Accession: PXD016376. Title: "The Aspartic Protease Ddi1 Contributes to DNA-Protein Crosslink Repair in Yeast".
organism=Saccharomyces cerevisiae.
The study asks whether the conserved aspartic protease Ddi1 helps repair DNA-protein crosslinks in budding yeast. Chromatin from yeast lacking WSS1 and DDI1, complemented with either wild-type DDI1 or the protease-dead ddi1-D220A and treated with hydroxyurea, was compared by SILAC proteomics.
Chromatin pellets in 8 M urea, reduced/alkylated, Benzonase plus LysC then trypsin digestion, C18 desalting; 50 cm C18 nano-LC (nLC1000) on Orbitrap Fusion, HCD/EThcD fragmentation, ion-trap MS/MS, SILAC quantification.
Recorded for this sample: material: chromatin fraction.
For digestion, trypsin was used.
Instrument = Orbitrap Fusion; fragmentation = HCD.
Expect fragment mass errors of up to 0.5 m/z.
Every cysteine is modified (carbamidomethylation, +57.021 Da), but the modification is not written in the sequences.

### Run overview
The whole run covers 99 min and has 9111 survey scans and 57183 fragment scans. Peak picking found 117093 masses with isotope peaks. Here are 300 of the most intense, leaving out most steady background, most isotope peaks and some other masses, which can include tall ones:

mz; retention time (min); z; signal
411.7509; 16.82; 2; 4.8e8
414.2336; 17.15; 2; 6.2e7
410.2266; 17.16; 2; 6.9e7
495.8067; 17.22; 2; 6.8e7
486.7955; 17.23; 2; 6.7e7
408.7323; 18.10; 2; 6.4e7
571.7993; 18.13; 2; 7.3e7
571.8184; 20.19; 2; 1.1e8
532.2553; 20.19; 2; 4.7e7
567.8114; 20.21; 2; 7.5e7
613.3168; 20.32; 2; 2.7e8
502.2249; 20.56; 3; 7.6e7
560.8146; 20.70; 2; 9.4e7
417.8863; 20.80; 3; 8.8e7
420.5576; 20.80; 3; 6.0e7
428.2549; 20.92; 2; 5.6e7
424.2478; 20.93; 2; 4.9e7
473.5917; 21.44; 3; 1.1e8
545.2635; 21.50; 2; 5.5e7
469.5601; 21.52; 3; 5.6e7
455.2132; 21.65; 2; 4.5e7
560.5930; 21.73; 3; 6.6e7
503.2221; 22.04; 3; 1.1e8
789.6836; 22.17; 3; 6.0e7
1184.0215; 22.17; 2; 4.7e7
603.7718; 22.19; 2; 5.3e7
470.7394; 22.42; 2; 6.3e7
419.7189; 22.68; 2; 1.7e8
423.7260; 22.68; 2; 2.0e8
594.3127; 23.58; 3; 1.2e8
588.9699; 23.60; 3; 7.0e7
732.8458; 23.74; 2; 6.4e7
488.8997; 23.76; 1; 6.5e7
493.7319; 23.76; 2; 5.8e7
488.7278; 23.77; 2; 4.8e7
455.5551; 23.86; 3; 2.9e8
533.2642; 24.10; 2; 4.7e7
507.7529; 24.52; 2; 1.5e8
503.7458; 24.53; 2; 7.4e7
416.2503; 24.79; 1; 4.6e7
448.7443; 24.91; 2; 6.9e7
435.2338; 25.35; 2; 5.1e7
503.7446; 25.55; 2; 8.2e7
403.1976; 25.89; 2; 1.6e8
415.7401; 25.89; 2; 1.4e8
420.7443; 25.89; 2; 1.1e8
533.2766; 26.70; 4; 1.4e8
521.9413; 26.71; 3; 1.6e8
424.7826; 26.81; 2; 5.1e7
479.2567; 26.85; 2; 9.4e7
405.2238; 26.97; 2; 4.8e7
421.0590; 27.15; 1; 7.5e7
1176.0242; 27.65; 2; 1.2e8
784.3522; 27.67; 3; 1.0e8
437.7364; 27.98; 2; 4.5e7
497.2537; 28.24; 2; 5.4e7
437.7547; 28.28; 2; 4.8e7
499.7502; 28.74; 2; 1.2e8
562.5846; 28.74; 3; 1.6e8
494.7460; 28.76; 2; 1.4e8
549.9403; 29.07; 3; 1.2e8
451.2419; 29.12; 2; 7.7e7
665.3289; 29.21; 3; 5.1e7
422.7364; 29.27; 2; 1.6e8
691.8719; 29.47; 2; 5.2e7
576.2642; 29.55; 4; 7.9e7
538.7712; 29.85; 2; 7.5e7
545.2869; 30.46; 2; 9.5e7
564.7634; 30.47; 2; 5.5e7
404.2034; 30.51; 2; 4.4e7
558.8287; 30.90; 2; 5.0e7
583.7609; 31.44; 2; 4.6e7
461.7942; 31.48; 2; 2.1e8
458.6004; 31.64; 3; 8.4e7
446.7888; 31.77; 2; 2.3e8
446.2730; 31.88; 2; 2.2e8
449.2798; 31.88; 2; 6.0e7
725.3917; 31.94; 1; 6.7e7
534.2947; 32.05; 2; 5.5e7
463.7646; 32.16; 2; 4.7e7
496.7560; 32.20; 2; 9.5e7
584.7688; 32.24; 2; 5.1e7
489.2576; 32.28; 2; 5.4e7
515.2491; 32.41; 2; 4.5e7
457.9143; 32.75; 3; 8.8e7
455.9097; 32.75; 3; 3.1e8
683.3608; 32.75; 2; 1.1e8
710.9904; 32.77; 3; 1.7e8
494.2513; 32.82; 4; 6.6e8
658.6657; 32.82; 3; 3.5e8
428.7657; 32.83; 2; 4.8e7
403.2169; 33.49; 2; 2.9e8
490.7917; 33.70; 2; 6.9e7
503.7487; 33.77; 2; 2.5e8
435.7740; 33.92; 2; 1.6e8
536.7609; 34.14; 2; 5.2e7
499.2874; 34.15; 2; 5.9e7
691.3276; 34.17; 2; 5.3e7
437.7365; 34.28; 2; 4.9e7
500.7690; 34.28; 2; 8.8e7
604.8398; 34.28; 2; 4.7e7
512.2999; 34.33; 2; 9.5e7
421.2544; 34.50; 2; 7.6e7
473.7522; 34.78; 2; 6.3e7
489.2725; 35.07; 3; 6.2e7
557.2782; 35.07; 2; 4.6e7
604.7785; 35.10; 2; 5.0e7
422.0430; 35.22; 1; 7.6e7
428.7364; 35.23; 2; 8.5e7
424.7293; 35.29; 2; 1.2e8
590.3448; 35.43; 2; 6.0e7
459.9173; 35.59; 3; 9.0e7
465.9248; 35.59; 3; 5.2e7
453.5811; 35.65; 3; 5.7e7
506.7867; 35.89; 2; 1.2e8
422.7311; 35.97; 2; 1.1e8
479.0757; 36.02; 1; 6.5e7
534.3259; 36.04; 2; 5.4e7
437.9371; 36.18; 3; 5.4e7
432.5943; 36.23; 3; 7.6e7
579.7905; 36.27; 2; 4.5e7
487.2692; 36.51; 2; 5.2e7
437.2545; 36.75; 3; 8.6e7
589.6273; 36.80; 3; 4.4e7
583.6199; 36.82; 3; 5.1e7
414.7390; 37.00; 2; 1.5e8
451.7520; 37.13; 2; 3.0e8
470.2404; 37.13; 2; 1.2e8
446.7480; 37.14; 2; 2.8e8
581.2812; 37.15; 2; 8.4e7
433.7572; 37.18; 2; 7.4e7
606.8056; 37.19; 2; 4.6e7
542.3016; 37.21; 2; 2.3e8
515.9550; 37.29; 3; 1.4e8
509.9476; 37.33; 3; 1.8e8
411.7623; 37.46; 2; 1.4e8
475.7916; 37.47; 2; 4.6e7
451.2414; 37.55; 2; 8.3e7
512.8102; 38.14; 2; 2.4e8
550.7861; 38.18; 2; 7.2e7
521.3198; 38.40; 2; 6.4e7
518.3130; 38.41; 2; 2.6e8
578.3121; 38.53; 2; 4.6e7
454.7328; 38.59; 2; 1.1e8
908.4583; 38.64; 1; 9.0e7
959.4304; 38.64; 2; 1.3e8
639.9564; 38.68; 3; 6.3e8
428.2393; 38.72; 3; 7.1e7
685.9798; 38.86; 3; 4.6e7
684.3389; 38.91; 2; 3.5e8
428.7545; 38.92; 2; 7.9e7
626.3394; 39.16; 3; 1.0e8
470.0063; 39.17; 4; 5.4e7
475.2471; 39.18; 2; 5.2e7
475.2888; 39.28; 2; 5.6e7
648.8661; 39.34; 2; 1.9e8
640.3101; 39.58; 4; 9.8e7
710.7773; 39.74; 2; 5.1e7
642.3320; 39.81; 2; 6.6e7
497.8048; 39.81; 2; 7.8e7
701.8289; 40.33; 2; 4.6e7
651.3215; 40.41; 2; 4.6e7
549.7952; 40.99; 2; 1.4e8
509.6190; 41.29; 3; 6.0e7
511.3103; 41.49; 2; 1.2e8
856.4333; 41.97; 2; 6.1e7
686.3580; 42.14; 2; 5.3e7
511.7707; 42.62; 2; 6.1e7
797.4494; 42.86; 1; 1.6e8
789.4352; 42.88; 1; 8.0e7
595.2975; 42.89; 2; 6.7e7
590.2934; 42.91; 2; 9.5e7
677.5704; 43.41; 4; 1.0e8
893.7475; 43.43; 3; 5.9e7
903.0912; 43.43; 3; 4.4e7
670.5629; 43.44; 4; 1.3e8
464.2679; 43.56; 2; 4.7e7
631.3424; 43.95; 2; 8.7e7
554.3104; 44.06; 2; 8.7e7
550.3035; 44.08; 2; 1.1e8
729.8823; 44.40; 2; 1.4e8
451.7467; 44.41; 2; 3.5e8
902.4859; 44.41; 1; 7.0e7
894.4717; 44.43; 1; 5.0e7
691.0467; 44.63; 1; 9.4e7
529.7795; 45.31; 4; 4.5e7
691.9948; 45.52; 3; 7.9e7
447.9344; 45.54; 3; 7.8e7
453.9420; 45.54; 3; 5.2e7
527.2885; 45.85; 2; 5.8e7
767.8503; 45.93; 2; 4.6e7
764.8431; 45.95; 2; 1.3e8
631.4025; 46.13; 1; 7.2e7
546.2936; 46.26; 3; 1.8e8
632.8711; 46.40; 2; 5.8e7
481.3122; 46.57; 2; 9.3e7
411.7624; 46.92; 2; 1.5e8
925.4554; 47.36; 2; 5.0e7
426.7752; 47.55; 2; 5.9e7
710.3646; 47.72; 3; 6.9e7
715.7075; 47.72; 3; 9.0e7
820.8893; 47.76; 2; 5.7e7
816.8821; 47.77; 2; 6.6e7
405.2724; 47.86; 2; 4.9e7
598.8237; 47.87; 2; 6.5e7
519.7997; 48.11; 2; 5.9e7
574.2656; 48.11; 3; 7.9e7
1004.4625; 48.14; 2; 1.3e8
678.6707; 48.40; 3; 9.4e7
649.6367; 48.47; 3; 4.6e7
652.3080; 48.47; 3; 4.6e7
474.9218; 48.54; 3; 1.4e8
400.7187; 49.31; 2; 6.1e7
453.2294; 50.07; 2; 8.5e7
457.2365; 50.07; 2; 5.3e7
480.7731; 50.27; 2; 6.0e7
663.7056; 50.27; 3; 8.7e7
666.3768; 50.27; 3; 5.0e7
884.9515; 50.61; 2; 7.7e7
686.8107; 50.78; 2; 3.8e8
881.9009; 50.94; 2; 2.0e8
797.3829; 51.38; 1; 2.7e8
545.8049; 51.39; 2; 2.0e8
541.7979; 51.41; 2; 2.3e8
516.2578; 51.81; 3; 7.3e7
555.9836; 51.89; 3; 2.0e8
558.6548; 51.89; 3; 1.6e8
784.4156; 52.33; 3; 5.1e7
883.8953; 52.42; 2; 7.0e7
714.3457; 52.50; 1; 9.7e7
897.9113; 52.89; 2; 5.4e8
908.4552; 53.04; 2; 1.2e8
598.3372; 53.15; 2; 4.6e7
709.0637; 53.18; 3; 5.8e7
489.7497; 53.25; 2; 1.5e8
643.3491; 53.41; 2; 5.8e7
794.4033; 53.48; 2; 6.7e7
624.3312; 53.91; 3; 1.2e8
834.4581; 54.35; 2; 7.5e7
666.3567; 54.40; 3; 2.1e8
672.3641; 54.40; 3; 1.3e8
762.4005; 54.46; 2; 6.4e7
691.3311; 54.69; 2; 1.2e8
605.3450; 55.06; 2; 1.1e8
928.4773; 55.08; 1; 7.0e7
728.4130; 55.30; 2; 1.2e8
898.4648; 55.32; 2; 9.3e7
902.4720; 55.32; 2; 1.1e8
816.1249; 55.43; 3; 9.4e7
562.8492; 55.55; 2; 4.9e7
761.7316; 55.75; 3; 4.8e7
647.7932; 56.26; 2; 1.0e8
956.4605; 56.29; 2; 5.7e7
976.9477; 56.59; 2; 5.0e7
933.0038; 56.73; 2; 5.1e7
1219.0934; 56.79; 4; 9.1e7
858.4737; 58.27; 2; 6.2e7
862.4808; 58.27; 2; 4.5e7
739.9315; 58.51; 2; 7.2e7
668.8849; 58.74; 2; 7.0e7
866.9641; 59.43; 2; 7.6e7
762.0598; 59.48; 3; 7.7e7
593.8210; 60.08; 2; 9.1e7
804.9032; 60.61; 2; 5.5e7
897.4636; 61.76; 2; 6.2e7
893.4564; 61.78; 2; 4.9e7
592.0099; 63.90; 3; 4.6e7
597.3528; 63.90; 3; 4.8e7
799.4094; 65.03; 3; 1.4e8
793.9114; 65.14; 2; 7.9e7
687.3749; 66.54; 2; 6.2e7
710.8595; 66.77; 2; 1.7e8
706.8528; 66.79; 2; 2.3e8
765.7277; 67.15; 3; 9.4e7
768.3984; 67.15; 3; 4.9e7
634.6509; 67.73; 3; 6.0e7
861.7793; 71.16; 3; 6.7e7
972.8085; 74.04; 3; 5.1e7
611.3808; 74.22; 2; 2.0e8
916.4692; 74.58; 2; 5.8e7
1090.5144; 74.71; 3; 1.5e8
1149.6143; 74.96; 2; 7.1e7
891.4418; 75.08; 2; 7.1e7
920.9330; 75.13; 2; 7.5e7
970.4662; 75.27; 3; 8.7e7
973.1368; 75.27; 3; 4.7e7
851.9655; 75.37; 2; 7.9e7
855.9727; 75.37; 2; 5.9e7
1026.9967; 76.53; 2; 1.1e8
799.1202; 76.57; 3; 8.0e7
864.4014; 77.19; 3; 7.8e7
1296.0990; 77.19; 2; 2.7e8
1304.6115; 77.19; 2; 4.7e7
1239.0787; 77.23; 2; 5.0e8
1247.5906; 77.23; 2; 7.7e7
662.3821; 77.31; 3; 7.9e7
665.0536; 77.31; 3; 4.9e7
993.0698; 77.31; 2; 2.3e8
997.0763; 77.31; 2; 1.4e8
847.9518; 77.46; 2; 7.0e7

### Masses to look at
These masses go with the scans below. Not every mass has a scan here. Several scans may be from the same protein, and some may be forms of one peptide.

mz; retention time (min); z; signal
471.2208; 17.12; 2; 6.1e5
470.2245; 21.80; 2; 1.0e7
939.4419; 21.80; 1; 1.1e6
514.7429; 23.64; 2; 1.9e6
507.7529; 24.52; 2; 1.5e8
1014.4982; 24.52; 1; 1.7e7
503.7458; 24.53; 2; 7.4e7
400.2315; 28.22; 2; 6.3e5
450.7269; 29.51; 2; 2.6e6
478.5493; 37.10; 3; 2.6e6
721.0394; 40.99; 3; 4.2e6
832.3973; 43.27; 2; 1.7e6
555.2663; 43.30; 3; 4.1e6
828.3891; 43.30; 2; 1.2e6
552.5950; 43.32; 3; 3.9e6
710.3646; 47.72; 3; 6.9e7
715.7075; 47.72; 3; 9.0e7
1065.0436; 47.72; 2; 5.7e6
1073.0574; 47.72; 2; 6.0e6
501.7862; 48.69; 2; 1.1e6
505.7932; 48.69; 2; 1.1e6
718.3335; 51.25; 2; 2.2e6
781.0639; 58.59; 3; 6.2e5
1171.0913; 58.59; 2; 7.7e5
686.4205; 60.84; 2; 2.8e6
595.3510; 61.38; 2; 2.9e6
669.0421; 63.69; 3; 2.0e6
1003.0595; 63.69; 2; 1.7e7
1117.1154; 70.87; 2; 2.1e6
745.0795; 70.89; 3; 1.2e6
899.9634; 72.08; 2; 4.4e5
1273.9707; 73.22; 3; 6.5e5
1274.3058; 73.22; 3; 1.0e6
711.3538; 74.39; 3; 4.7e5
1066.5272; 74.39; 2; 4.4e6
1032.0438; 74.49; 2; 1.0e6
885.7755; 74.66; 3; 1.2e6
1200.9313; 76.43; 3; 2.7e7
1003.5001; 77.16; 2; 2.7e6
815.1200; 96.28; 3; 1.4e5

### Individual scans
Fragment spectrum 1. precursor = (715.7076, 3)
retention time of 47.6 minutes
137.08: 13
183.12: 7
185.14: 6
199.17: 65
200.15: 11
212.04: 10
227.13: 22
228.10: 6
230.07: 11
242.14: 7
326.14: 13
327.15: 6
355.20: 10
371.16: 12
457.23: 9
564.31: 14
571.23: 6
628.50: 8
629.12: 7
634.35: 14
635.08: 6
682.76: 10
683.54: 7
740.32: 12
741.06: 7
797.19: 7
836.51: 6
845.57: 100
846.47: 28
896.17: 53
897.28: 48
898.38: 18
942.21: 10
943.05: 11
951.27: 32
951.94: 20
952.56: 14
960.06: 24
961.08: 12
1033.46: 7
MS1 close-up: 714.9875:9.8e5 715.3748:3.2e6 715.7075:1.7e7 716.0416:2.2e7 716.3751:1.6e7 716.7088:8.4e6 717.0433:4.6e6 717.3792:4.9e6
Interpreted peaks:
ion	m/z
y1-H2O+	137.08
a2+	199.17
b2+	227.13
b3+	355.20
y3+	371.16
y15+++	564.31
y5+	571.23
y12++	682.76
y13++	740.32
y14++	797.19
y15-H2O++	836.51
y15++	845.57
y16++	896.17
y17++	960.06
y9+	1033.46
Leading candidate: LLQTPIDMSLK[Label:13C(6)15N(2)]PNDAESEK[Label:13C(6)15N(2)] [0.99]

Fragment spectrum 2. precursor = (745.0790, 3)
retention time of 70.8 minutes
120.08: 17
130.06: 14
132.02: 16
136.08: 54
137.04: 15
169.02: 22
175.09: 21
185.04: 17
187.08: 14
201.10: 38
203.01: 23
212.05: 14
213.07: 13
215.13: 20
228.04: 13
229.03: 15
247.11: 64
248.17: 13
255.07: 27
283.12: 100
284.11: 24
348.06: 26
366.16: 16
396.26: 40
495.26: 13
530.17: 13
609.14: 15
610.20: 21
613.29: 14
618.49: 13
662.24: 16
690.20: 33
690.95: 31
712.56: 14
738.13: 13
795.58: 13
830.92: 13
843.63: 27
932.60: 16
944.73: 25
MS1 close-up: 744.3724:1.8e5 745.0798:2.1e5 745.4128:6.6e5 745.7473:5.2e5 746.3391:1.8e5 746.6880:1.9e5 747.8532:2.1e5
Interpreted peaks:
ion	m/z
y1+	132.02
immonium Y	136.08
a2+	175.09
b2-H2O+	185.04
b2+	203.01
y2-H2O+	229.03
y2+	247.11
b3+	366.16
b11++	662.24
b12++	690.20
b14++	795.58
b15++	830.92
b17++	944.73
Leading candidate: TTYVTQRPVYLGLPANLVDL [0.90]

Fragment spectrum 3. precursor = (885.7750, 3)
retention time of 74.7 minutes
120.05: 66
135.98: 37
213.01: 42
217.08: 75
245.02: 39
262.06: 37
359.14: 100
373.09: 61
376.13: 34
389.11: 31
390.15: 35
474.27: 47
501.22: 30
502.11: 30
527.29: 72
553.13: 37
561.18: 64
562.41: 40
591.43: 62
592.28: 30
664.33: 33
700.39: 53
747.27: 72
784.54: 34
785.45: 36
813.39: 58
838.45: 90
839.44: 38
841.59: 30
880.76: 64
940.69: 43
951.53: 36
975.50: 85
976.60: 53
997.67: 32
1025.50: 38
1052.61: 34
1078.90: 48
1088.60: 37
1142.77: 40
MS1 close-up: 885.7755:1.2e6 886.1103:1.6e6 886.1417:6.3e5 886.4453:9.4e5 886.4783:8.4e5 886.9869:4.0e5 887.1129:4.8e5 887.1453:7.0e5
Interpreted peaks:
ion	m/z
y2+	262.06
y3+	359.14
y4+	474.27
y5+	561.18
b11++	591.43
b6+	700.39
y6+	747.27
b14++	784.54
b7+	813.39
b15++	841.59
b9+	1025.50
y9+	1088.60
Leading candidate: VMRPTDIPDVGLLCDLLWSDPDK [0.99]

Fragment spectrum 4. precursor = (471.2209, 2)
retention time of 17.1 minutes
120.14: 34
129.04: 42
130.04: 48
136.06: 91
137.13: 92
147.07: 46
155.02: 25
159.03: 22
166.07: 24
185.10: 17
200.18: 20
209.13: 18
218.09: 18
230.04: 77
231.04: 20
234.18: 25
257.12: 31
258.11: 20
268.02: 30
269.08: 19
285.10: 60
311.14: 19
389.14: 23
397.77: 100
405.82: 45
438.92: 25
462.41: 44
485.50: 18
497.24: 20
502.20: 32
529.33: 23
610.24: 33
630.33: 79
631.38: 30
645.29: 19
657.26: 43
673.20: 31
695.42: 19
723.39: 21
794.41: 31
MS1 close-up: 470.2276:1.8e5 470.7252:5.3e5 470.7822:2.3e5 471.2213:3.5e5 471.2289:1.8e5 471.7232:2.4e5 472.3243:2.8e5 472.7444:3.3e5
Interpreted peaks:
ion	m/z
y1-H2O+	137.13
y1+	155.02
immonium W	159.03
a2+	257.12
b2-NH3+	268.02
b2+	285.10
y6++	397.77
precursor-H2O++	462.41
y5+	657.26
b5+	673.20
y6+	794.41
Leading candidate: FHDSWNK[Label:13C(6)15N(2)] [0.95]

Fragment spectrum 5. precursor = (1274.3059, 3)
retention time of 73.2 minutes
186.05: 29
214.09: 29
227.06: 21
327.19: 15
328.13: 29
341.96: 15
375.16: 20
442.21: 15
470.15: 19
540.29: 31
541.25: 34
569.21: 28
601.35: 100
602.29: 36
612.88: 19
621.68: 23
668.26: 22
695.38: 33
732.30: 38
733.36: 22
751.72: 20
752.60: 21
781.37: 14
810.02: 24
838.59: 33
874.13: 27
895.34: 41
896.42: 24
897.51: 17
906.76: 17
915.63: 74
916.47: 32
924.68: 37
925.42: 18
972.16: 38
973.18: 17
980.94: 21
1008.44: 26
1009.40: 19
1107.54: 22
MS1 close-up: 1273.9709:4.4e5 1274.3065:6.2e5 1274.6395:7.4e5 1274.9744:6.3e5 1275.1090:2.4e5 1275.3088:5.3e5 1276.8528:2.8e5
Interpreted peaks:
ion	m/z
a2+	186.05
b2+	214.09
b3+	327.19
y3+	375.16
b5+	540.29
y5+	601.35
y5+ 13C	602.29
b12++	621.68
b13++	695.38
y6+	732.30
y14++ or b8+	838.59
b16++ or y15++	874.13
y7+	895.34
y7+ 13C	896.42
b17-H2O++	915.63
b17++	924.68
b9+	925.42
b18-H2O++	972.16
b18++	980.94
y8+	1008.44
y8+ 13C	1009.40
y9+	1107.54
Leading candidate: NVIGRPNSSSTEFLDETLLAPEDQVVIYMPEIDK via the M+1 peak [0.99]

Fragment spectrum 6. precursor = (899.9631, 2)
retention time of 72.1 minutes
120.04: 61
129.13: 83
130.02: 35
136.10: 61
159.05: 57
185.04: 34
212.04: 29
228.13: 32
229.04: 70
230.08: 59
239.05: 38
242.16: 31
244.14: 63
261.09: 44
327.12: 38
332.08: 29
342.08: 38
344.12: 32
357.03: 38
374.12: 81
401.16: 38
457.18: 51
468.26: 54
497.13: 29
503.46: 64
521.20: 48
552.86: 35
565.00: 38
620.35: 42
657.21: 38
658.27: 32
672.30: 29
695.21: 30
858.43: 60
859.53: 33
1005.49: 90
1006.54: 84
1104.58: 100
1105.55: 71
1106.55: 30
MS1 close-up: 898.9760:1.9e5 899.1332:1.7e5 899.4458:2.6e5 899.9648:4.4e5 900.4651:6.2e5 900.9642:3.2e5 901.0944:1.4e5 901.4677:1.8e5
Interpreted peaks:
ion	m/z
immonium F	120.04
immonium Y	136.10
y2+	239.05
b2+	244.14
b3+	357.03
y4+ or b4-NH3+	468.26
y6+	695.21
b7+	858.43
b7+ 13C	859.53
b8+	1005.49
b9+	1104.58
b9+ 13C	1105.55
Leading candidate: WGLKPYLFVLNNDGY [0.99]

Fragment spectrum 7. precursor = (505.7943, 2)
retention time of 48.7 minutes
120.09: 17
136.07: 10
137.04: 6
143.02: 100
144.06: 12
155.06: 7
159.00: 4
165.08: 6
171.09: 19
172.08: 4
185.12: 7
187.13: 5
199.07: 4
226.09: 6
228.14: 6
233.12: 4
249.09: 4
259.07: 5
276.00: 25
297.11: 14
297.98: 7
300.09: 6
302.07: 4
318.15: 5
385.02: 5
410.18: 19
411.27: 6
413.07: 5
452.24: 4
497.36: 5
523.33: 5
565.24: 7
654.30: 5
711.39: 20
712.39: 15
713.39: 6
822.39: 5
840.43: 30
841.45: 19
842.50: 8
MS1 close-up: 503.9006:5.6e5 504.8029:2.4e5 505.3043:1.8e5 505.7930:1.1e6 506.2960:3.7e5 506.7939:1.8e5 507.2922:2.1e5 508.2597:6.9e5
Interpreted peaks:
ion	m/z
a2+	143.02
y1+	155.06
b2+	171.09
y2+	226.09
y3+	297.11
b3+	300.09
y4+	410.18
y4+ 13C	411.27
y5+	523.33
y6+	654.30
y7+	711.39
y8-H2O+	822.39
y8+	840.43
y8+ 13C	841.45
Leading candidate: GIEGMILAAK[Label:13C(6)15N(2)] [0.99]

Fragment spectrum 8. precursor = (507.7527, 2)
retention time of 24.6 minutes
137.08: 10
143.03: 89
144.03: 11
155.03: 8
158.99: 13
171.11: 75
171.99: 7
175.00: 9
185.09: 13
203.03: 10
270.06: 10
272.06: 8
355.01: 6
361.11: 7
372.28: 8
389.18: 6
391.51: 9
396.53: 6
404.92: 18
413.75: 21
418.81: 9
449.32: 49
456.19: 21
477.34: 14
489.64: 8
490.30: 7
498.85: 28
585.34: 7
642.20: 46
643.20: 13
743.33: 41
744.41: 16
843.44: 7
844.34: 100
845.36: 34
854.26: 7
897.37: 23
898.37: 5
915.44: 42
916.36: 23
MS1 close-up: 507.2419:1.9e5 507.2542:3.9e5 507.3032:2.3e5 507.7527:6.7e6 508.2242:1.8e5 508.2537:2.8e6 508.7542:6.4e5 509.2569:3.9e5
Interpreted peaks:
ion	m/z
y1-H2O+	137.08
a2+	143.03
y1+	155.03
immonium W	158.99
b2+	171.11
y2+	270.06
b3+	272.06
y6++	372.28
y7-H2O++	413.75
y8-H2O++	449.32
y3+	456.19
precursor-H2O++	498.85
y4+	585.34
y5+	642.20
y5+ 13C	643.20
y6+	743.33
y6+ 13C	744.41
y7+	844.34
y7+ 13C	845.36
y8-H2O+	897.37
y8+	915.44
y8+ 13C	916.36
Leading candidate: VATTGEWDK[Label:13C(6)15N(2)] [0.99]

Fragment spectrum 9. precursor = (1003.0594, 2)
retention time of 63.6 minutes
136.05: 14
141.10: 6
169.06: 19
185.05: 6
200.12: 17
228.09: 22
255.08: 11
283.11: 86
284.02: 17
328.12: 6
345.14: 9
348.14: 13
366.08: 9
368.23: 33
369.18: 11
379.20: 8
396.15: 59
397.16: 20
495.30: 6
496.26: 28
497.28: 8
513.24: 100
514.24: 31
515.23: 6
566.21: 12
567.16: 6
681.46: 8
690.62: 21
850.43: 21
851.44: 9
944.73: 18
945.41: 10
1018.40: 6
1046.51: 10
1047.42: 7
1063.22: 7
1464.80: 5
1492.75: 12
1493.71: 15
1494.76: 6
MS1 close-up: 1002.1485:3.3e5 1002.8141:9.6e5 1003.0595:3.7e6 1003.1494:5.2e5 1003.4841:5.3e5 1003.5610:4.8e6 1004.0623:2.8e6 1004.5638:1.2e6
Interpreted peaks:
ion	m/z
immonium Y	136.05
b2-H2O+	185.05
y3-NH3+	328.12
y3+	345.14
b3-H2O+	348.14
b3+	366.08
y5-H2O+	495.30
y5-NH3+	496.26
y5-NH3+ 13C	497.28
y5+	513.24
y5+ 13C	514.24
b5+	566.21
b5+ 13C	567.16
b12-H2O++	681.46
b7+	850.43
b7+ 13C	851.44
b17++	944.73
a9+	1018.40
b9+	1046.51
b9+ 13C	1047.42
a13+	1464.80
b13+	1492.75
Leading candidate: TTYVTQRPVYLGLPANLV [0.90]

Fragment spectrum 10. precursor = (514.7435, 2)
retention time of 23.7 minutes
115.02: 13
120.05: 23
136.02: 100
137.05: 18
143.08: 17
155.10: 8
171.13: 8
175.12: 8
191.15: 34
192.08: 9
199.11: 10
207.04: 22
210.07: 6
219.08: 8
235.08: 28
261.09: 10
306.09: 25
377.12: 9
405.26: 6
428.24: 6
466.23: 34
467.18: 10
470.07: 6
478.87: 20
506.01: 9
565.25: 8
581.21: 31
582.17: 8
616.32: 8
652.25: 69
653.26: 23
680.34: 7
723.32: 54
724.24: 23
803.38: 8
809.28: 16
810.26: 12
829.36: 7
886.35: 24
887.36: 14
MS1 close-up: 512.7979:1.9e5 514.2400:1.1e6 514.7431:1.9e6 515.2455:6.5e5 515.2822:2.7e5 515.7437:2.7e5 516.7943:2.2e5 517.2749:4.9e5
Interpreted peaks:
ion	m/z
a2+	115.02
immonium Y	136.02
b2+	143.08
y1+	175.12
b3+	306.09
b4+	377.12
y4+	466.23
y4+ 13C	467.18
precursor-H2O++	506.01
y5+	581.21
y5+ 13C	582.17
y6+	652.25
y6+ 13C	653.26
y7+	723.32
y7+ 13C	724.24
y8+	886.35
y8+ 13C	887.36
Leading candidate: AAYAADGYAR [0.99]

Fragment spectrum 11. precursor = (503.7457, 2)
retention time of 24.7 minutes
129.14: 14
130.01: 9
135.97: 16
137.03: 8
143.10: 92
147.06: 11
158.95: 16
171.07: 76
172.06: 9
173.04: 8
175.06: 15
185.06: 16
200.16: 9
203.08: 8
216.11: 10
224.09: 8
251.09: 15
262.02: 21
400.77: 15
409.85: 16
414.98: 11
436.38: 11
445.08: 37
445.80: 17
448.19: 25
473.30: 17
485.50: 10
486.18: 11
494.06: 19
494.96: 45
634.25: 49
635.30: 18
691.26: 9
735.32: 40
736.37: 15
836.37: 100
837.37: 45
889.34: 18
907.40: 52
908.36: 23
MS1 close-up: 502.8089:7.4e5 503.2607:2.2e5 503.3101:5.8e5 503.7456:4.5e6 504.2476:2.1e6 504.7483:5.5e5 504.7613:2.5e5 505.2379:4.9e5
Against scan 8, the neutral mass is about 8.01 Da lighter. The peaks in common include that scan's b2+. Shifted by that mass: that scan's y1+ to 147.06, y2+ to 262.02, y3+ to 448.19, y5+ to 634.25, y6+ to 735.32.
Interpreted peaks:
ion	m/z
y1-H2O+	129.14
a2+	143.10
y1+	147.06
immonium W	158.95
b2+	171.07
y2+	262.02
y7-H2O++	409.85
y3+	448.19
precursor-H2O++	494.96
y5+	634.25
y5+ 13C	635.30
y6+	735.32
y6+ 13C	736.37
y7+	836.37
y7+ 13C	837.37
y8-H2O+	889.34
y8+	907.40
y8+ 13C	908.36
Leading candidate: VATTGEWDK [0.99]

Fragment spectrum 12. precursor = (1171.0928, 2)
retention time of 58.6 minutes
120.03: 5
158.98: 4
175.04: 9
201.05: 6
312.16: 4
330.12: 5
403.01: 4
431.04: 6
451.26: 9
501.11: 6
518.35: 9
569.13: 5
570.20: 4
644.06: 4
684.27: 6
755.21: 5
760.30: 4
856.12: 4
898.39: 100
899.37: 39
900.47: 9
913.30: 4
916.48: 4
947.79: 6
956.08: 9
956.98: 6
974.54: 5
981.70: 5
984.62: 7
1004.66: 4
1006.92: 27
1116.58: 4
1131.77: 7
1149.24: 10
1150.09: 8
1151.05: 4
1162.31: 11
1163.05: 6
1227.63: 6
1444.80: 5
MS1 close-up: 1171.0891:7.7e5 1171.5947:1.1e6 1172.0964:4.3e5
Interpreted peaks:
ion	m/z
immonium F	120.03
y1+	175.04
b2+	201.05
b3-H2O+	312.16
b3+	330.12
b4+	431.04
y4+	518.35
b6+	684.27
b8+	898.39
b8+ 13C	899.37
y8+	916.48
y17++	956.08
y18++	1006.92
y10+	1116.58
precursor-H2O++	1162.31
y11-H2O+	1227.63
Leading candidate: [Acetyl]-ASETPRVDPTEISNVNAPVFR [0.90]

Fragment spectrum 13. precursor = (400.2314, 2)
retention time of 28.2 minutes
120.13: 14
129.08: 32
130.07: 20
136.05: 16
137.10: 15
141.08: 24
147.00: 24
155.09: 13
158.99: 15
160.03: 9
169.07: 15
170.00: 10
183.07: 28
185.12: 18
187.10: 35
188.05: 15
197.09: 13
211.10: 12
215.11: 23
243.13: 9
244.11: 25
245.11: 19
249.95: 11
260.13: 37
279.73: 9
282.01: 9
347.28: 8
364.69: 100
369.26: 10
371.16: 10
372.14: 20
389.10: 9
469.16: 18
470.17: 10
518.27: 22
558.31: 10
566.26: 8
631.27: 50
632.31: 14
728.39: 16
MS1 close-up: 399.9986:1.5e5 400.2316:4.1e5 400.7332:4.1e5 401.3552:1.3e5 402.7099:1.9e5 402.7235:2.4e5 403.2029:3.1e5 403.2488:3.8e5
Interpreted peaks:
ion	m/z
y1-H2O+	129.08
a2+	141.08
y1+	147.00
b2+	169.07
y2-NH3+	243.13
y2+	260.13
b3+	282.01
y6++	364.69
y3-H2O+	371.16
y3-NH3+	372.14
y3+	389.10
y4+	518.27
y5+	631.27
y5+ 13C	632.31
y6+	728.39
Leading candidate: APLEELK [0.99]

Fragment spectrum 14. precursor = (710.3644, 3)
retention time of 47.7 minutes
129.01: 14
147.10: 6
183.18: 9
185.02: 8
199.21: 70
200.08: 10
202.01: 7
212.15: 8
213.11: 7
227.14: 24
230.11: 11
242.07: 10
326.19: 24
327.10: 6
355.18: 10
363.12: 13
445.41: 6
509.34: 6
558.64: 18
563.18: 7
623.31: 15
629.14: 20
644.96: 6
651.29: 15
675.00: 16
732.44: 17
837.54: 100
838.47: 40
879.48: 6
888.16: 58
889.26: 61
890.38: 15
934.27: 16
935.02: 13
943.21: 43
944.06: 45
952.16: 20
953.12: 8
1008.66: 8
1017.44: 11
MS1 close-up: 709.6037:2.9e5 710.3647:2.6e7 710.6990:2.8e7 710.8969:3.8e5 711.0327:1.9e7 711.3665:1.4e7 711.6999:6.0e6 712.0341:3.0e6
Compared with scan 1, the neutral mass is about 16.03 Da lighter. The peaks in common include scan 1's b2+ and b3+. Moved by the same mass, divided by the ion's charge: scan 1's y9+ to 1017.44, y12++ to 675.00, y13++ to 732.44, y15++ to 837.54, y15+++ to 558.64.
Interpreted peaks:
ion	m/z
y1-H2O+	129.01
y1+	147.10
a2+	199.21
b2+	227.14
b3+	355.18
y3+	363.12
y8++	445.41
y9++	509.34
y15+++	558.64
y5+	563.18
y12++	675.00
y13++	732.44
y15++	837.54
y16++	888.16
y8+	889.26
y8+ 13C	890.38
y17++	952.16
y18++	1008.66
y9+	1017.44
Leading candidate: LLQTPIDMSLKPNDAESEK [0.99]

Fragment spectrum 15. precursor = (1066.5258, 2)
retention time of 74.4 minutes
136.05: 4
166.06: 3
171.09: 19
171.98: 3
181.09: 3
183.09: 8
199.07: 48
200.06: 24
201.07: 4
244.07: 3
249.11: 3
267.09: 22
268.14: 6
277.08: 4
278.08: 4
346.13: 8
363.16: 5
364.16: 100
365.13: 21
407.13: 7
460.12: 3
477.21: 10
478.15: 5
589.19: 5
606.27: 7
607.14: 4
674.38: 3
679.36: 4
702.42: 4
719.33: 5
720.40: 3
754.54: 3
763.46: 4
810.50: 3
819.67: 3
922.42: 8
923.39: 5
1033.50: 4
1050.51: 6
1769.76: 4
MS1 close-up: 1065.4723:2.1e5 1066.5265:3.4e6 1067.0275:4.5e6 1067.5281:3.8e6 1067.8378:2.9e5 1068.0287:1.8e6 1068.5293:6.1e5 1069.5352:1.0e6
Interpreted peaks:
ion	m/z
immonium Y	136.05
y1+	166.06
b2-NH3+	183.09
b2+	200.06
y2-H2O+	249.11
y2+	267.09
b3+	363.16
y3+	364.16
y3+ 13C	365.13
b4-NH3+	460.12
b4+ or y4+	477.21
b5-NH3+	589.19
b5+	606.27
b5+ 13C	607.14
b6-NH3+	702.42
b6+	719.33
y15+	1769.76
Leading candidate: AQYNEIQGWDHLSLLPTF [0.90]

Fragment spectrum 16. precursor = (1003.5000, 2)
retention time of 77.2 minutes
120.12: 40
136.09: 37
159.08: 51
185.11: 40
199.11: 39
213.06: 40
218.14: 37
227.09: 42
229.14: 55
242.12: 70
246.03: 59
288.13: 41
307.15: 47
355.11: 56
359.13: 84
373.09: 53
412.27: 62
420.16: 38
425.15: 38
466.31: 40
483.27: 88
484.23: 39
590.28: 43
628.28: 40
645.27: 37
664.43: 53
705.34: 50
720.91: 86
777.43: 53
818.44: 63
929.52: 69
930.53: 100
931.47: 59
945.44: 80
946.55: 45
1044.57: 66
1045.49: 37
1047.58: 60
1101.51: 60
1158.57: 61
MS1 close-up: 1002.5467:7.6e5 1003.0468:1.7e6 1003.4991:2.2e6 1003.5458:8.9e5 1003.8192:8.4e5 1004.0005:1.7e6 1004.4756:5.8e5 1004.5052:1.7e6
Interpreted peaks:
ion	m/z
immonium F	120.12
b2+	229.14
y2+	307.15
y3+	420.16
y5+	590.28
b6+	645.27
y6+	705.34
y7+	818.44
y9+	1044.57
y9+ 13C	1045.49
Leading candidate: NNDDGELGFLILDAVLCK [0.99]

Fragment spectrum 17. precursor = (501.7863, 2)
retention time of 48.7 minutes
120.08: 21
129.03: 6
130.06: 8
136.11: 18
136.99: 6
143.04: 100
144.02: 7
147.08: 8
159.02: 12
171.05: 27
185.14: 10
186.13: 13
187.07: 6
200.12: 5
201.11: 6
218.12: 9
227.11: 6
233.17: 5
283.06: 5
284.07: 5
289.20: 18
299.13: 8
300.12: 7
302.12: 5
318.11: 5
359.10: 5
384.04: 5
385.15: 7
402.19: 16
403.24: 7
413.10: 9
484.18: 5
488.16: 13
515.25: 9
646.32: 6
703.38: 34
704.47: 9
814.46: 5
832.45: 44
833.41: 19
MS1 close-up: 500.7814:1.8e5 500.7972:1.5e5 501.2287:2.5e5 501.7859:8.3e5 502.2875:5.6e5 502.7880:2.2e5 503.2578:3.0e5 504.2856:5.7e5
Compared with scan 7, the neutral mass is about 8.02 Da lighter. Shared peaks include scan 7's b2+ and b3+. Moved by the same mass: scan 7's y1+ to 147.08, y2+ to 218.12, y3+ to 289.20, y4+ to 402.19, y5+ to 515.25.
Interpreted peaks:
ion	m/z
y1-H2O+	129.03
y1-NH3+	130.06
a2+	143.04
y1+	147.08
b2+	171.05
y2-H2O+	200.12
y2-NH3+	201.11
y2+	218.12
b3-NH3+	283.06
y3+	289.20
b3+	300.12
y4-NH3+	385.15
y4+	402.19
b5+	488.16
y5+	515.25
y6+	646.32
y7+	703.38
y7+ 13C	704.47
y8-H2O+	814.46
y8+	832.45
y8+ 13C	833.41
Leading candidate: GIEGMILAAK [0.99]

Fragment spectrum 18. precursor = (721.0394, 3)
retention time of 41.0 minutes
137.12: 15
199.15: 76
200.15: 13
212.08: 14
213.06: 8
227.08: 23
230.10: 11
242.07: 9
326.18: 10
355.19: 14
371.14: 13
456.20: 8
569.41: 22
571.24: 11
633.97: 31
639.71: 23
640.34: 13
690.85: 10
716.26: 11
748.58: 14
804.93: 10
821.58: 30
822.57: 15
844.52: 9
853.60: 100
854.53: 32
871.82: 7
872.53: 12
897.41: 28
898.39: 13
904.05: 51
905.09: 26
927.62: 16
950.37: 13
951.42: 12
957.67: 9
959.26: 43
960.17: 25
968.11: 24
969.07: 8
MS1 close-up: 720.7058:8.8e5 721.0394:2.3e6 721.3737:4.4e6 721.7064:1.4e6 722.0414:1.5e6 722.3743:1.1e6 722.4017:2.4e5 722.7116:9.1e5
Against scan 1, the neutral mass is about 16.00 Da heavier. The peaks in common include that scan's b2+, b3+, y3+ and y5+. Shifted by that mass, divided by the ion's charge: scan 1's y12++ to 690.85, y13++ to 748.58, y14++ to 804.93, y15++ to 853.60, y15+++ to 569.41.
Interpreted peaks:
ion	m/z
y1-H2O+	137.12
a2+	199.15
b2+	227.08
b3+	355.19
y3+	371.14
b4+	456.20
y15+++	569.41
y5+	571.24
y12++	690.85
y13++	748.58
y14++	804.93
y15-H2O++	844.52
y15++	853.60
y8+	897.41
y8+ 13C	898.39
y16++	904.05
y17++	968.11
Leading candidate: LLQTPIDM[Oxidation]SLK[Label:13C(6)15N(2)]PNDAESEK[Label:13C(6)15N(2)] [0.99]

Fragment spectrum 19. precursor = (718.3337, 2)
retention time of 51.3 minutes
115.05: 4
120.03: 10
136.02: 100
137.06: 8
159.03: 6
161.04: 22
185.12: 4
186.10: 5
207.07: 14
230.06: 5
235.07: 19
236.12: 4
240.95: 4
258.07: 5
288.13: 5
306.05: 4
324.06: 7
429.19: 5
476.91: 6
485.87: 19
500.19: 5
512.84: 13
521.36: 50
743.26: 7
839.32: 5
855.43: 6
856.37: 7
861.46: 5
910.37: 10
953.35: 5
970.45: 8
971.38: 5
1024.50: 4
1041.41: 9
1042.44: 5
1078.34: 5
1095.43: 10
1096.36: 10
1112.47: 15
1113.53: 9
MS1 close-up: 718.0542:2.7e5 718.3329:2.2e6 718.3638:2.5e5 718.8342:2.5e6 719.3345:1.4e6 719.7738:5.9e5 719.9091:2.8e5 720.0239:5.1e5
Interpreted peaks:
ion	m/z
immonium Y	136.02
y2+	161.04
a2+	230.06
b2+	258.07
y3-H2O+	306.05
y3+	324.06
b4+	429.19
b5+	500.19
b7+	743.26
b8-NH3+	839.32
b8+	856.37
b9-NH3+	953.35
b9+	970.45
b9+ 13C	971.38
b10-NH3+	1024.50
b10+	1041.41
b10+ 13C	1042.44
b11-NH3+	1095.43
b11+	1112.47
b11+ 13C	1113.53
Leading candidate: WAGNANELNAAYAA [0.99]

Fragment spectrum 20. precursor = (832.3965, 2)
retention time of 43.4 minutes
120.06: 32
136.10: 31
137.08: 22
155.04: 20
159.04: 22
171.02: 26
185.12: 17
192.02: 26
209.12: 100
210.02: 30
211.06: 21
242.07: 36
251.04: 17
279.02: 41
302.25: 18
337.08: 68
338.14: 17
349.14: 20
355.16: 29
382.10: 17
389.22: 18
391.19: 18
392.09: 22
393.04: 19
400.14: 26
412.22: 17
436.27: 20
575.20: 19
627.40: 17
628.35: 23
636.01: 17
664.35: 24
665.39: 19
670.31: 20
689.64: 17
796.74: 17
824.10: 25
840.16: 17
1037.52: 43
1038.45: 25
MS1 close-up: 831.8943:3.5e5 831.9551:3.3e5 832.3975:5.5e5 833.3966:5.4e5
Interpreted peaks:
ion	m/z
immonium F	120.06
immonium Y	136.10
y1+	155.04
b2+	209.12
y2+	242.07
b3+	337.08
y3+	389.22
b4+	436.27
b6+	664.35
y5+	665.39
Leading candidate: AHQVVEDGYEFFSK[Label:13C(6)15N(2)] [0.99]

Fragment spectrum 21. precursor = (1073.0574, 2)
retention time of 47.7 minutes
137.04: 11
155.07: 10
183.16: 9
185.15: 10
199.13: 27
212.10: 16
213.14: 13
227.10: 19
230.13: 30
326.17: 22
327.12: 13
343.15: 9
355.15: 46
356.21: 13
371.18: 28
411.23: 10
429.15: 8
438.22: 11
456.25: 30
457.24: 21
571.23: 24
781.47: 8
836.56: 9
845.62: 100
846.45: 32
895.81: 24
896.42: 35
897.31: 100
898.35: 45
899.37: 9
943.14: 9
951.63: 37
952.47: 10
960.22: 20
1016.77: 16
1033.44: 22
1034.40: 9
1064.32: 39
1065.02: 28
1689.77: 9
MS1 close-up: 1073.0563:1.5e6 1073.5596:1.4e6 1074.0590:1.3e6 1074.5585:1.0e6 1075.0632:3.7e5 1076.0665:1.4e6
Same neutral mass as scan 1, in a different charge state and at about the same time. Recurring here: scan 1's b2+, b3+, y3+, y5+, y9+, y15++, y16++ and y17++.
Interpreted peaks:
ion	m/z
y1-H2O+	137.04
y1+	155.07
a2+	199.13
b2+	227.10
b3+	355.15
b3+ 13C	356.21
y3+	371.18
b4-H2O+	438.22
b4+	456.25
y5+	571.23
b7+	781.47
y15-H2O++	836.56
y15++	845.62
y16++	896.42
y8+	897.31
y8+ 13C	898.35
y17++	960.22
y18++	1016.77
y9+	1033.44
y9+ 13C	1034.40
precursor-H2O++	1064.32
precursor-NH3++	1065.02
y15+	1689.77
Leading candidate: LLQTPIDMSLK[Label:13C(6)15N(2)]PNDAESEK[Label:13C(6)15N(2)] [0.99]

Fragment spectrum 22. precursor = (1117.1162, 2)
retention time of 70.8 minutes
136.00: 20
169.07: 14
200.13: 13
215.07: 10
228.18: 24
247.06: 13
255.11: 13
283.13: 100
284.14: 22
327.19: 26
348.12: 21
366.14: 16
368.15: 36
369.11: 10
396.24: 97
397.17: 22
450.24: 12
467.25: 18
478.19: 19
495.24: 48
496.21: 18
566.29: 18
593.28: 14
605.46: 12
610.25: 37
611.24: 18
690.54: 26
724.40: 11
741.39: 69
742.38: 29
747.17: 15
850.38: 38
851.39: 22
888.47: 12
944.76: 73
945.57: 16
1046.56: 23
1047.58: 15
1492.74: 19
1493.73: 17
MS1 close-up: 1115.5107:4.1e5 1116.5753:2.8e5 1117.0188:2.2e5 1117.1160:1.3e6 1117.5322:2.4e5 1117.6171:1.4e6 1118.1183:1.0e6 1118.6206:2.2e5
Same neutral mass as scan 2, in a different charge state and at about the same time. The peaks in common include that scan's b3+, b12++, b17++ and y2+.
Interpreted peaks:
ion	m/z
immonium Y	136.00
y2+	247.06
b3-H2O+	348.12
b3+	366.14
b5+	566.29
b10++	605.46
b12++	690.54
y7-NH3+	724.40
y7+	741.39
y7+ 13C	742.38
b13++	747.17
b7+	850.38
b7+ 13C	851.39
b17++	944.76
b9+	1046.56
b9+ 13C	1047.58
b13+	1492.74
b13+ 13C	1493.73
Leading candidate: TTYVTQRPVYLGLPANLVDL [0.95]

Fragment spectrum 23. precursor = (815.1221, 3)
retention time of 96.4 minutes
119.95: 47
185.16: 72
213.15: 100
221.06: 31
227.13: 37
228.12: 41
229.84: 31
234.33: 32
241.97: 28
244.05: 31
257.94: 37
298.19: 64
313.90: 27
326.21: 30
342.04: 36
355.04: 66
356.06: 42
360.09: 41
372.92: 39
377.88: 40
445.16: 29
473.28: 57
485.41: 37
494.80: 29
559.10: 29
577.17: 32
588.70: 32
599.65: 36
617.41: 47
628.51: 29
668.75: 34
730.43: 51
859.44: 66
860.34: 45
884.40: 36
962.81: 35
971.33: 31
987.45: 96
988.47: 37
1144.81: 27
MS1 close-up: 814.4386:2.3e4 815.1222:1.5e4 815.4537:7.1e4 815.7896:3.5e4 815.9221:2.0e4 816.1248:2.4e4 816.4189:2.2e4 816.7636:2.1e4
Interpreted peaks:
ion	m/z
immonium F	119.95
y1+	185.16
b2+	213.15
y2+	298.19
b3+	326.21
b4+	473.28
y5+	617.41
b12++	628.51
y6+	730.43
y7+	859.44
y7+ 13C	860.34
y8+	987.45
y8+ 13C	988.47
Leading candidate: VILFIGDGSLQLTVQEISTMIR[Label:13C(6)15N(4)] [0.90]

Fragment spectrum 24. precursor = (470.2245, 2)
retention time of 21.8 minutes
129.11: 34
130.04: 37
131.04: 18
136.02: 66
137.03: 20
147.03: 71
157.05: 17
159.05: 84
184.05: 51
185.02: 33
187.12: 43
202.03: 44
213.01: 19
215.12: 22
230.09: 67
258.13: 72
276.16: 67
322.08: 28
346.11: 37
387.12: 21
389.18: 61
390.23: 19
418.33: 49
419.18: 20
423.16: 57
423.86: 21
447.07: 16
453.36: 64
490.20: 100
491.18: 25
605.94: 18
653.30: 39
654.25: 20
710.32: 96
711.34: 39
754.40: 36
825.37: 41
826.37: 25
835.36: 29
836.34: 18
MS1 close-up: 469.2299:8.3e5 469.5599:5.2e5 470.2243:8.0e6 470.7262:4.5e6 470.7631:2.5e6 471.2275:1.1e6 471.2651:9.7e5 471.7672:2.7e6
Interpreted peaks:
ion	m/z
y1-H2O+	129.11
immonium Y	136.02
y1+	147.03
a2+	202.03
b2-NH3+	213.01
b2+	230.09
y2+	276.16
y3+	389.18
y3+ 13C	390.23
y4+	490.20
y4+ 13C	491.18
y5+	653.30
y5+ 13C	654.25
y6+	710.32
y6+ 13C	711.34
y7+	825.37
y7+ 13C	826.37
Leading candidate: NDGYTIEK [0.99]

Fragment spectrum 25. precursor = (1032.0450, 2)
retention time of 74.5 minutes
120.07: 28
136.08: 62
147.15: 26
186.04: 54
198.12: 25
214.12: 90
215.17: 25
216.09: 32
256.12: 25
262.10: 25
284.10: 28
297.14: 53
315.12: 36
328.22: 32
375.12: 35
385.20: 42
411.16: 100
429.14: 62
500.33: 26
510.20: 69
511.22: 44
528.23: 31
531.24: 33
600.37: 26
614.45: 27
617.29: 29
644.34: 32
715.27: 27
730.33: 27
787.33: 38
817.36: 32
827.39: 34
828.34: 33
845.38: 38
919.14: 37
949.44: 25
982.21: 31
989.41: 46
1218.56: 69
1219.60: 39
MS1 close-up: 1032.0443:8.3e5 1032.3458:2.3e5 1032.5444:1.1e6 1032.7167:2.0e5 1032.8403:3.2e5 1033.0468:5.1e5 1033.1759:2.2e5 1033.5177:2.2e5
Interpreted peaks:
ion	m/z
immonium F	120.07
y1+	147.15
a2+	186.04
b2+	214.12
y2+	262.10
b3+	328.22
y3+	375.12
b4-H2O+	411.16
b4+	429.14
a5+	500.33
b5-H2O+	510.20
b5+	528.23
b7-NH3+	715.27
b8-H2O+	827.39
b8+	845.38
y8+	949.44
y11+	1218.56
y11+ 13C	1219.60
Leading candidate: NVNTVFGLPGDFNLSLLDK [0.99]

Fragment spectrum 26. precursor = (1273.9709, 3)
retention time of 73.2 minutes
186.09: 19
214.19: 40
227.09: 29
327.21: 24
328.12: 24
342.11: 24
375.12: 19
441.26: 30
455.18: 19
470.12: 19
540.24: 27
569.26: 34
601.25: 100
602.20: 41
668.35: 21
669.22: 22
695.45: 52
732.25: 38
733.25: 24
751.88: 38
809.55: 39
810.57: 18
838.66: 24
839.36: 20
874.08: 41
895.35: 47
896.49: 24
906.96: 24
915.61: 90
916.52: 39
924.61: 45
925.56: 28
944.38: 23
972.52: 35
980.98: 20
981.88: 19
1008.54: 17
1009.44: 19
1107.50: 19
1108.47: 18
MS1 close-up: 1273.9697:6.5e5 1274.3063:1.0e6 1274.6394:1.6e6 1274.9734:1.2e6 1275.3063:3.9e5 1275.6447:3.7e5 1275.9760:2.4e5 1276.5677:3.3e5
Interpreted peaks:
ion	m/z
a2+	186.09
b2+	214.19
b3+	327.21
y3+	375.12
b5+	540.24
y5+	601.25
y5+ 13C	602.20
b13++	695.45
y6+	732.25
b14++	751.88
b15++	809.55
y14++ or b8+	838.66
b16++ or y15++	874.08
y7+	895.35
y7+ 13C	896.49
b17-H2O++	915.61
b17++	924.61
b18++	980.98
y8+	1008.54
y9+	1107.50
Leading candidate: NVIGRPNSSSTEFLDETLLAPEDQVVIYMPEIDK [0.99]

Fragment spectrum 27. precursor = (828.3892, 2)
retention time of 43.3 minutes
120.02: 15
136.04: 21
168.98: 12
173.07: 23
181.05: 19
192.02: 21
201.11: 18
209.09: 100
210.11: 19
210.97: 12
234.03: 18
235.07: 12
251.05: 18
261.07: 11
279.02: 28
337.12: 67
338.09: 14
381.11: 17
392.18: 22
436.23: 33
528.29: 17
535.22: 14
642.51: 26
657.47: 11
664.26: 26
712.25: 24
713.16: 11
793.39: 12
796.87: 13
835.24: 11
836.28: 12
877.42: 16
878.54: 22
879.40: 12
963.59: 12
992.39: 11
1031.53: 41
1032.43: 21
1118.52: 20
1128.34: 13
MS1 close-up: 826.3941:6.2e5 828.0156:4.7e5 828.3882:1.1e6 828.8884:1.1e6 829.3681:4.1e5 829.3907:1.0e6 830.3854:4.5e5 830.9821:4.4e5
Compared with scan 20, the neutral mass is about 8.01 Da lighter. The peaks in common include that scan's b2+, b3+, b4+ and b6+. Shifted by that mass: scan 20's y2+ to 234.03, y3+ to 381.11.
Interpreted peaks:
ion	m/z
immonium F	120.02
immonium Y	136.04
a2+	181.05
b2+	209.09
y2+	234.03
b3+	337.12
y3+	381.11
b4+	436.23
y4+	528.29
b5+	535.22
b6+	664.26
b8+	836.28
y7+	877.42
y8+	992.39
b10+	1128.34
Leading candidate: AHQVVEDGYEFFSK [0.99]

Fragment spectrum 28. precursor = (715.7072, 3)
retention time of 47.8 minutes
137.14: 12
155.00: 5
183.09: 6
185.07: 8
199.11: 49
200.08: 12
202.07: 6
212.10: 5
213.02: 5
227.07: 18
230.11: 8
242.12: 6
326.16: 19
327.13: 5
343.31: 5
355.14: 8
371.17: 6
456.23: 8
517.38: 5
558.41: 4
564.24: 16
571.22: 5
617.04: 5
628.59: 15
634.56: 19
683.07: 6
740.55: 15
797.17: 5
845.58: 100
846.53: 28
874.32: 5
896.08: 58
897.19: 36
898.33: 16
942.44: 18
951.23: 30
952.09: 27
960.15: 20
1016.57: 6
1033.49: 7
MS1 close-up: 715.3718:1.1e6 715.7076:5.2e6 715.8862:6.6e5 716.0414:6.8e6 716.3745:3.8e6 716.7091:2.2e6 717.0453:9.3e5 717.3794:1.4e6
Same neutral mass as scan 21, in a different charge state and at about the same time. Shared peaks include that scan's y1+, y3+, y5+, y9+, y15++, y16++, y17++ and y18++.
Interpreted peaks:
ion	m/z
y1-H2O+	137.14
y1+	155.00
a2+	199.11
b2+	227.07
b3+	355.14
y3+	371.17
b4+	456.23
y9++	517.38
y15+++	564.24
y5+	571.22
y17-H2O+++ or y17-NH3+++	634.56
y12++	683.07
y13++	740.55
y15++	845.58
y16++	896.08
y17++	960.15
y18++	1016.57
y9+	1033.49
Leading candidate: LLQTPIDMSLK[Label:13C(6)15N(2)]PNDAESEK[Label:13C(6)15N(2)] [0.99]

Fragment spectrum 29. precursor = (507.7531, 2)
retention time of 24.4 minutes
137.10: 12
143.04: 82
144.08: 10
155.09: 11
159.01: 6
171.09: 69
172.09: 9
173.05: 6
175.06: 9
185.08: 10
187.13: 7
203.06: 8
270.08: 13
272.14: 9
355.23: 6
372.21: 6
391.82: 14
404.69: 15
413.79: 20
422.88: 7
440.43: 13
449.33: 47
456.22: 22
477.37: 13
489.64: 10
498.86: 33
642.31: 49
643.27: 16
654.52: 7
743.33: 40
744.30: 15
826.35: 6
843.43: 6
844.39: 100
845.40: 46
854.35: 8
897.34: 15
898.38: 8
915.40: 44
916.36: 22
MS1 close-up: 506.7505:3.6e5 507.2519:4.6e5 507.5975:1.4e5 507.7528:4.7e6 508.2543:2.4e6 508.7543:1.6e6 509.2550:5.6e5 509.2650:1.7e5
Same precursor as scan 8 and at about the same time. Shared peaks include that scan's y1+, y2+, y3+, y5+, y6+, y6++, y7+ and y8+.
Interpreted peaks:
ion	m/z
y1-H2O+	137.10
a2+	143.04
y1+	155.09
immonium W	159.01
b2+	171.09
y2+	270.08
b3+	272.14
b4-H2O+	355.23
y6++	372.21
y7-H2O++	413.79
y7++	422.88
y8-H2O++	449.33
y3+	456.22
precursor-H2O++	498.86
y5+	642.31
y5+ 13C	643.27
y6+	743.33
y6+ 13C	744.30
y7-H2O+	826.35
b8-NH3+	843.43
y7+	844.39
y7+ 13C	845.40
y8-H2O+	897.34
y8+	915.40
y8+ 13C	916.36
Leading candidate: VATTGEWDK[Label:13C(6)15N(2)] [0.99]

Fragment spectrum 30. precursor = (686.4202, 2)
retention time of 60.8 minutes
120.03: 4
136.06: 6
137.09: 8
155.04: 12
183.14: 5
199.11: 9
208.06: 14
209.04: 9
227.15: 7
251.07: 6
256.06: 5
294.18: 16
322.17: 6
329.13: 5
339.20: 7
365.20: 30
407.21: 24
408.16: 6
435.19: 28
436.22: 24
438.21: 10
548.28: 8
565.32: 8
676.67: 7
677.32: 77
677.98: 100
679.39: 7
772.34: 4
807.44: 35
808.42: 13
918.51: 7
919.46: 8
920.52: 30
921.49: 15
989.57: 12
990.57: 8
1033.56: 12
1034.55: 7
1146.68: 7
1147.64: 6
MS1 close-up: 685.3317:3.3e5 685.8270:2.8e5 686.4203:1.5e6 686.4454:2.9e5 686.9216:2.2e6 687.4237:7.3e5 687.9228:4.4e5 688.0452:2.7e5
Interpreted peaks:
ion	m/z
y1-H2O+	137.09
y1+	155.04
b2-H2O+	208.06
y2-NH3+	251.07
b3-NH3+	322.17
b3+	339.20
y3+	365.20
b4-NH3+	435.19
y4+	436.22
b5-NH3+ or y5-NH3+	548.28
y5+ or b5+	565.32
precursor-H2O++	677.32
y7+	807.44
y7+ 13C	808.42
b8-H2O+	918.51
b8-NH3+	919.46
y8+	920.52
y8+ 13C	921.49
b9-H2O+	989.57
y9+	1033.56
y9+ 13C	1034.55
y10+	1146.68
y10+ 13C	1147.64
Leading candidate: QPILLELEAPIK[Label:13C(6)15N(2)] [0.99]

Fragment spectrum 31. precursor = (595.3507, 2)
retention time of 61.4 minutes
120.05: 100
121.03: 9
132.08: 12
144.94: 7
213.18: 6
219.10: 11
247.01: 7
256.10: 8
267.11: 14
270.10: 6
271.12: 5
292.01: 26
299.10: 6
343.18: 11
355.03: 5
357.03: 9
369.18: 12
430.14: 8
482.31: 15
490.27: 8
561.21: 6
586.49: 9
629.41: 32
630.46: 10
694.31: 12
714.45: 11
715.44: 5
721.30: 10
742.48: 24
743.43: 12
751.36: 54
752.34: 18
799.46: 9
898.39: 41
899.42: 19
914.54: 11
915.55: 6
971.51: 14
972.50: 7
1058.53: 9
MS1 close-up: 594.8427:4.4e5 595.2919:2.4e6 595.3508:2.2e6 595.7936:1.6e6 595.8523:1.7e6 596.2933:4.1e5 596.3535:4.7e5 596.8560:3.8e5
Interpreted peaks:
ion	m/z
immonium F	120.05
y1+	132.08
y2+	219.10
b2+	256.10
b3+	369.18
y5-H2O+	430.14
b4+	482.31
y6+	561.21
precursor-H2O++	586.49
b5+	629.41
b5+ 13C	630.46
a6+	714.45
b6+	742.48
b6+ 13C	743.43
b7+	799.46
b8+	914.54
b8+ 13C	915.55
b9+	971.51
b9+ 13C	972.50
b10+	1058.53
Leading candidate: RVILFIGDGSL [0.99]

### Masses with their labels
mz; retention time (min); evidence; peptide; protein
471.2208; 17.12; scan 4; FHDSWNK[Label:13C(6)15N(2)]; URA8
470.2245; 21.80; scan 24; NDGYTIEK; PDC1 (or a close relative)
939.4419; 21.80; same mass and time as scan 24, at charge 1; NDGYTIEK; PDC1 (or a close relative)
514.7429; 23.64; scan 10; AAYAADGYAR; PDC1 (or a close relative)
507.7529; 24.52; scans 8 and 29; VATTGEWDK[Label:13C(6)15N(2)]; PDC1
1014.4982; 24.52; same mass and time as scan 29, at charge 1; VATTGEWDK[Label:13C(6)15N(2)]; PDC1
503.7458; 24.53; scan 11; VATTGEWDK; PDC1
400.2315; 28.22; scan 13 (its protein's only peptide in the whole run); APLEELK; ERV41 (rests on one peptide)
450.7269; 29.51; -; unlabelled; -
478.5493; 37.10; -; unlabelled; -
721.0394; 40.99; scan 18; LLQTPIDM[Oxidation]SLK[Label:13C(6)15N(2)]PNDAESEK[Label:13C(6)15N(2)]; PDC1
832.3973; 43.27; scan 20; AHQVVEDGYEFFSK[Label:13C(6)15N(2)]; GLC7
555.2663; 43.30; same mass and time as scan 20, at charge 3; AHQVVEDGYEFFSK[Label:13C(6)15N(2)]; GLC7
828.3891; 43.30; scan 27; AHQVVEDGYEFFSK; GLC7
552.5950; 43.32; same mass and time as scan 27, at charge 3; AHQVVEDGYEFFSK; GLC7
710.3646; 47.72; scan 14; LLQTPIDMSLKPNDAESEK; PDC1
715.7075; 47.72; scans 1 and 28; LLQTPIDMSLK[Label:13C(6)15N(2)]PNDAESEK[Label:13C(6)15N(2)]; PDC1
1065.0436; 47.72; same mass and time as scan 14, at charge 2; LLQTPIDMSLKPNDAESEK; PDC1
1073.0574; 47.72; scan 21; LLQTPIDMSLK[Label:13C(6)15N(2)]PNDAESEK[Label:13C(6)15N(2)]; PDC1
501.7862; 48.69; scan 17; GIEGMILAAK; URA8
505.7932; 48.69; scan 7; GIEGMILAAK[Label:13C(6)15N(2)]; URA8
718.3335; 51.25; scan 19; WAGNANELNAAYAA; PDC1 (or a close relative)
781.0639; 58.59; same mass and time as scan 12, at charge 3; [Acetyl]-ASETPRVDPTEISNVNAPVFR; RFA3
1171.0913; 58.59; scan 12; [Acetyl]-ASETPRVDPTEISNVNAPVFR; RFA3
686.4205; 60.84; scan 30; QPILLELEAPIK[Label:13C(6)15N(2)]; GLC7
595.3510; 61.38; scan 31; RVILFIGDGSL; PDC1 (or a close relative)
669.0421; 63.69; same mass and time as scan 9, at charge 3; TTYVTQRPVYLGLPANLV; PDC1
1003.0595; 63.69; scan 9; TTYVTQRPVYLGLPANLV; PDC1
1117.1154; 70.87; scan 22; TTYVTQRPVYLGLPANLVDL; PDC1
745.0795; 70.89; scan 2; TTYVTQRPVYLGLPANLVDL; PDC1
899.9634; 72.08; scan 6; WGLKPYLFVLNNDGY; PDC1 (or a close relative)
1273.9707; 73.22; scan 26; NVIGRPNSSSTEFLDETLLAPEDQVVIYMPEIDK; URA8
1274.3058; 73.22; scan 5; NVIGRPNSSSTEFLDETLLAPEDQVVIYMPEIDK via the M+1 peak; URA8
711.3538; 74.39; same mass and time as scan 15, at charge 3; AQYNEIQGWDHLSLLPTF; PDC1
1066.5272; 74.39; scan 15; AQYNEIQGWDHLSLLPTF; PDC1
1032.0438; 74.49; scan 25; NVNTVFGLPGDFNLSLLDK; PDC1
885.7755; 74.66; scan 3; VMRPTDIPDVGLLCDLLWSDPDK; GLC7
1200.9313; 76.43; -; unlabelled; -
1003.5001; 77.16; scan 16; NNDDGELGFLILDAVLCK; RFA3
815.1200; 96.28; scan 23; VILFIGDGSLQLTVQEISTMIR[Label:13C(6)15N(4)]; PDC1 (or a close relative)

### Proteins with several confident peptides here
- Scans 1, 2, 6, 8, 9, 10, 11, 14, 15, 18, 19, 21, 22, 23, 24, 25, 28, 29 and 31: 12 peptides of Pyruvate decarboxylase isozyme 1 (PDC1, P06169). These scans cover residues 18-36, 45-63, 155-174, 180-198, 437-478, 485-502 and 512-520 of its 563 residues. 6 of the peptides could also come from a close relative.
- Scans 3, 20, 27 and 30: 3 peptides of Serine/threonine-protein phosphatase PP1-2 (GLC7, P32598). These scans cover residues 48-59, 188-210 and 246-259 of its 312 residues.
- Scans 4, 5, 7, 17 and 26: 3 peptides of CTP synthase 2 (URA8, P38627). These scans cover residues 359-365, 382-391 and 417-450 of its 578 residues.
- Scans 12 and 16: 2 peptides of Replication factor A protein 3 (RFA3, P26755). These scans cover residues 2-22 and 79-96 of its 122 residues.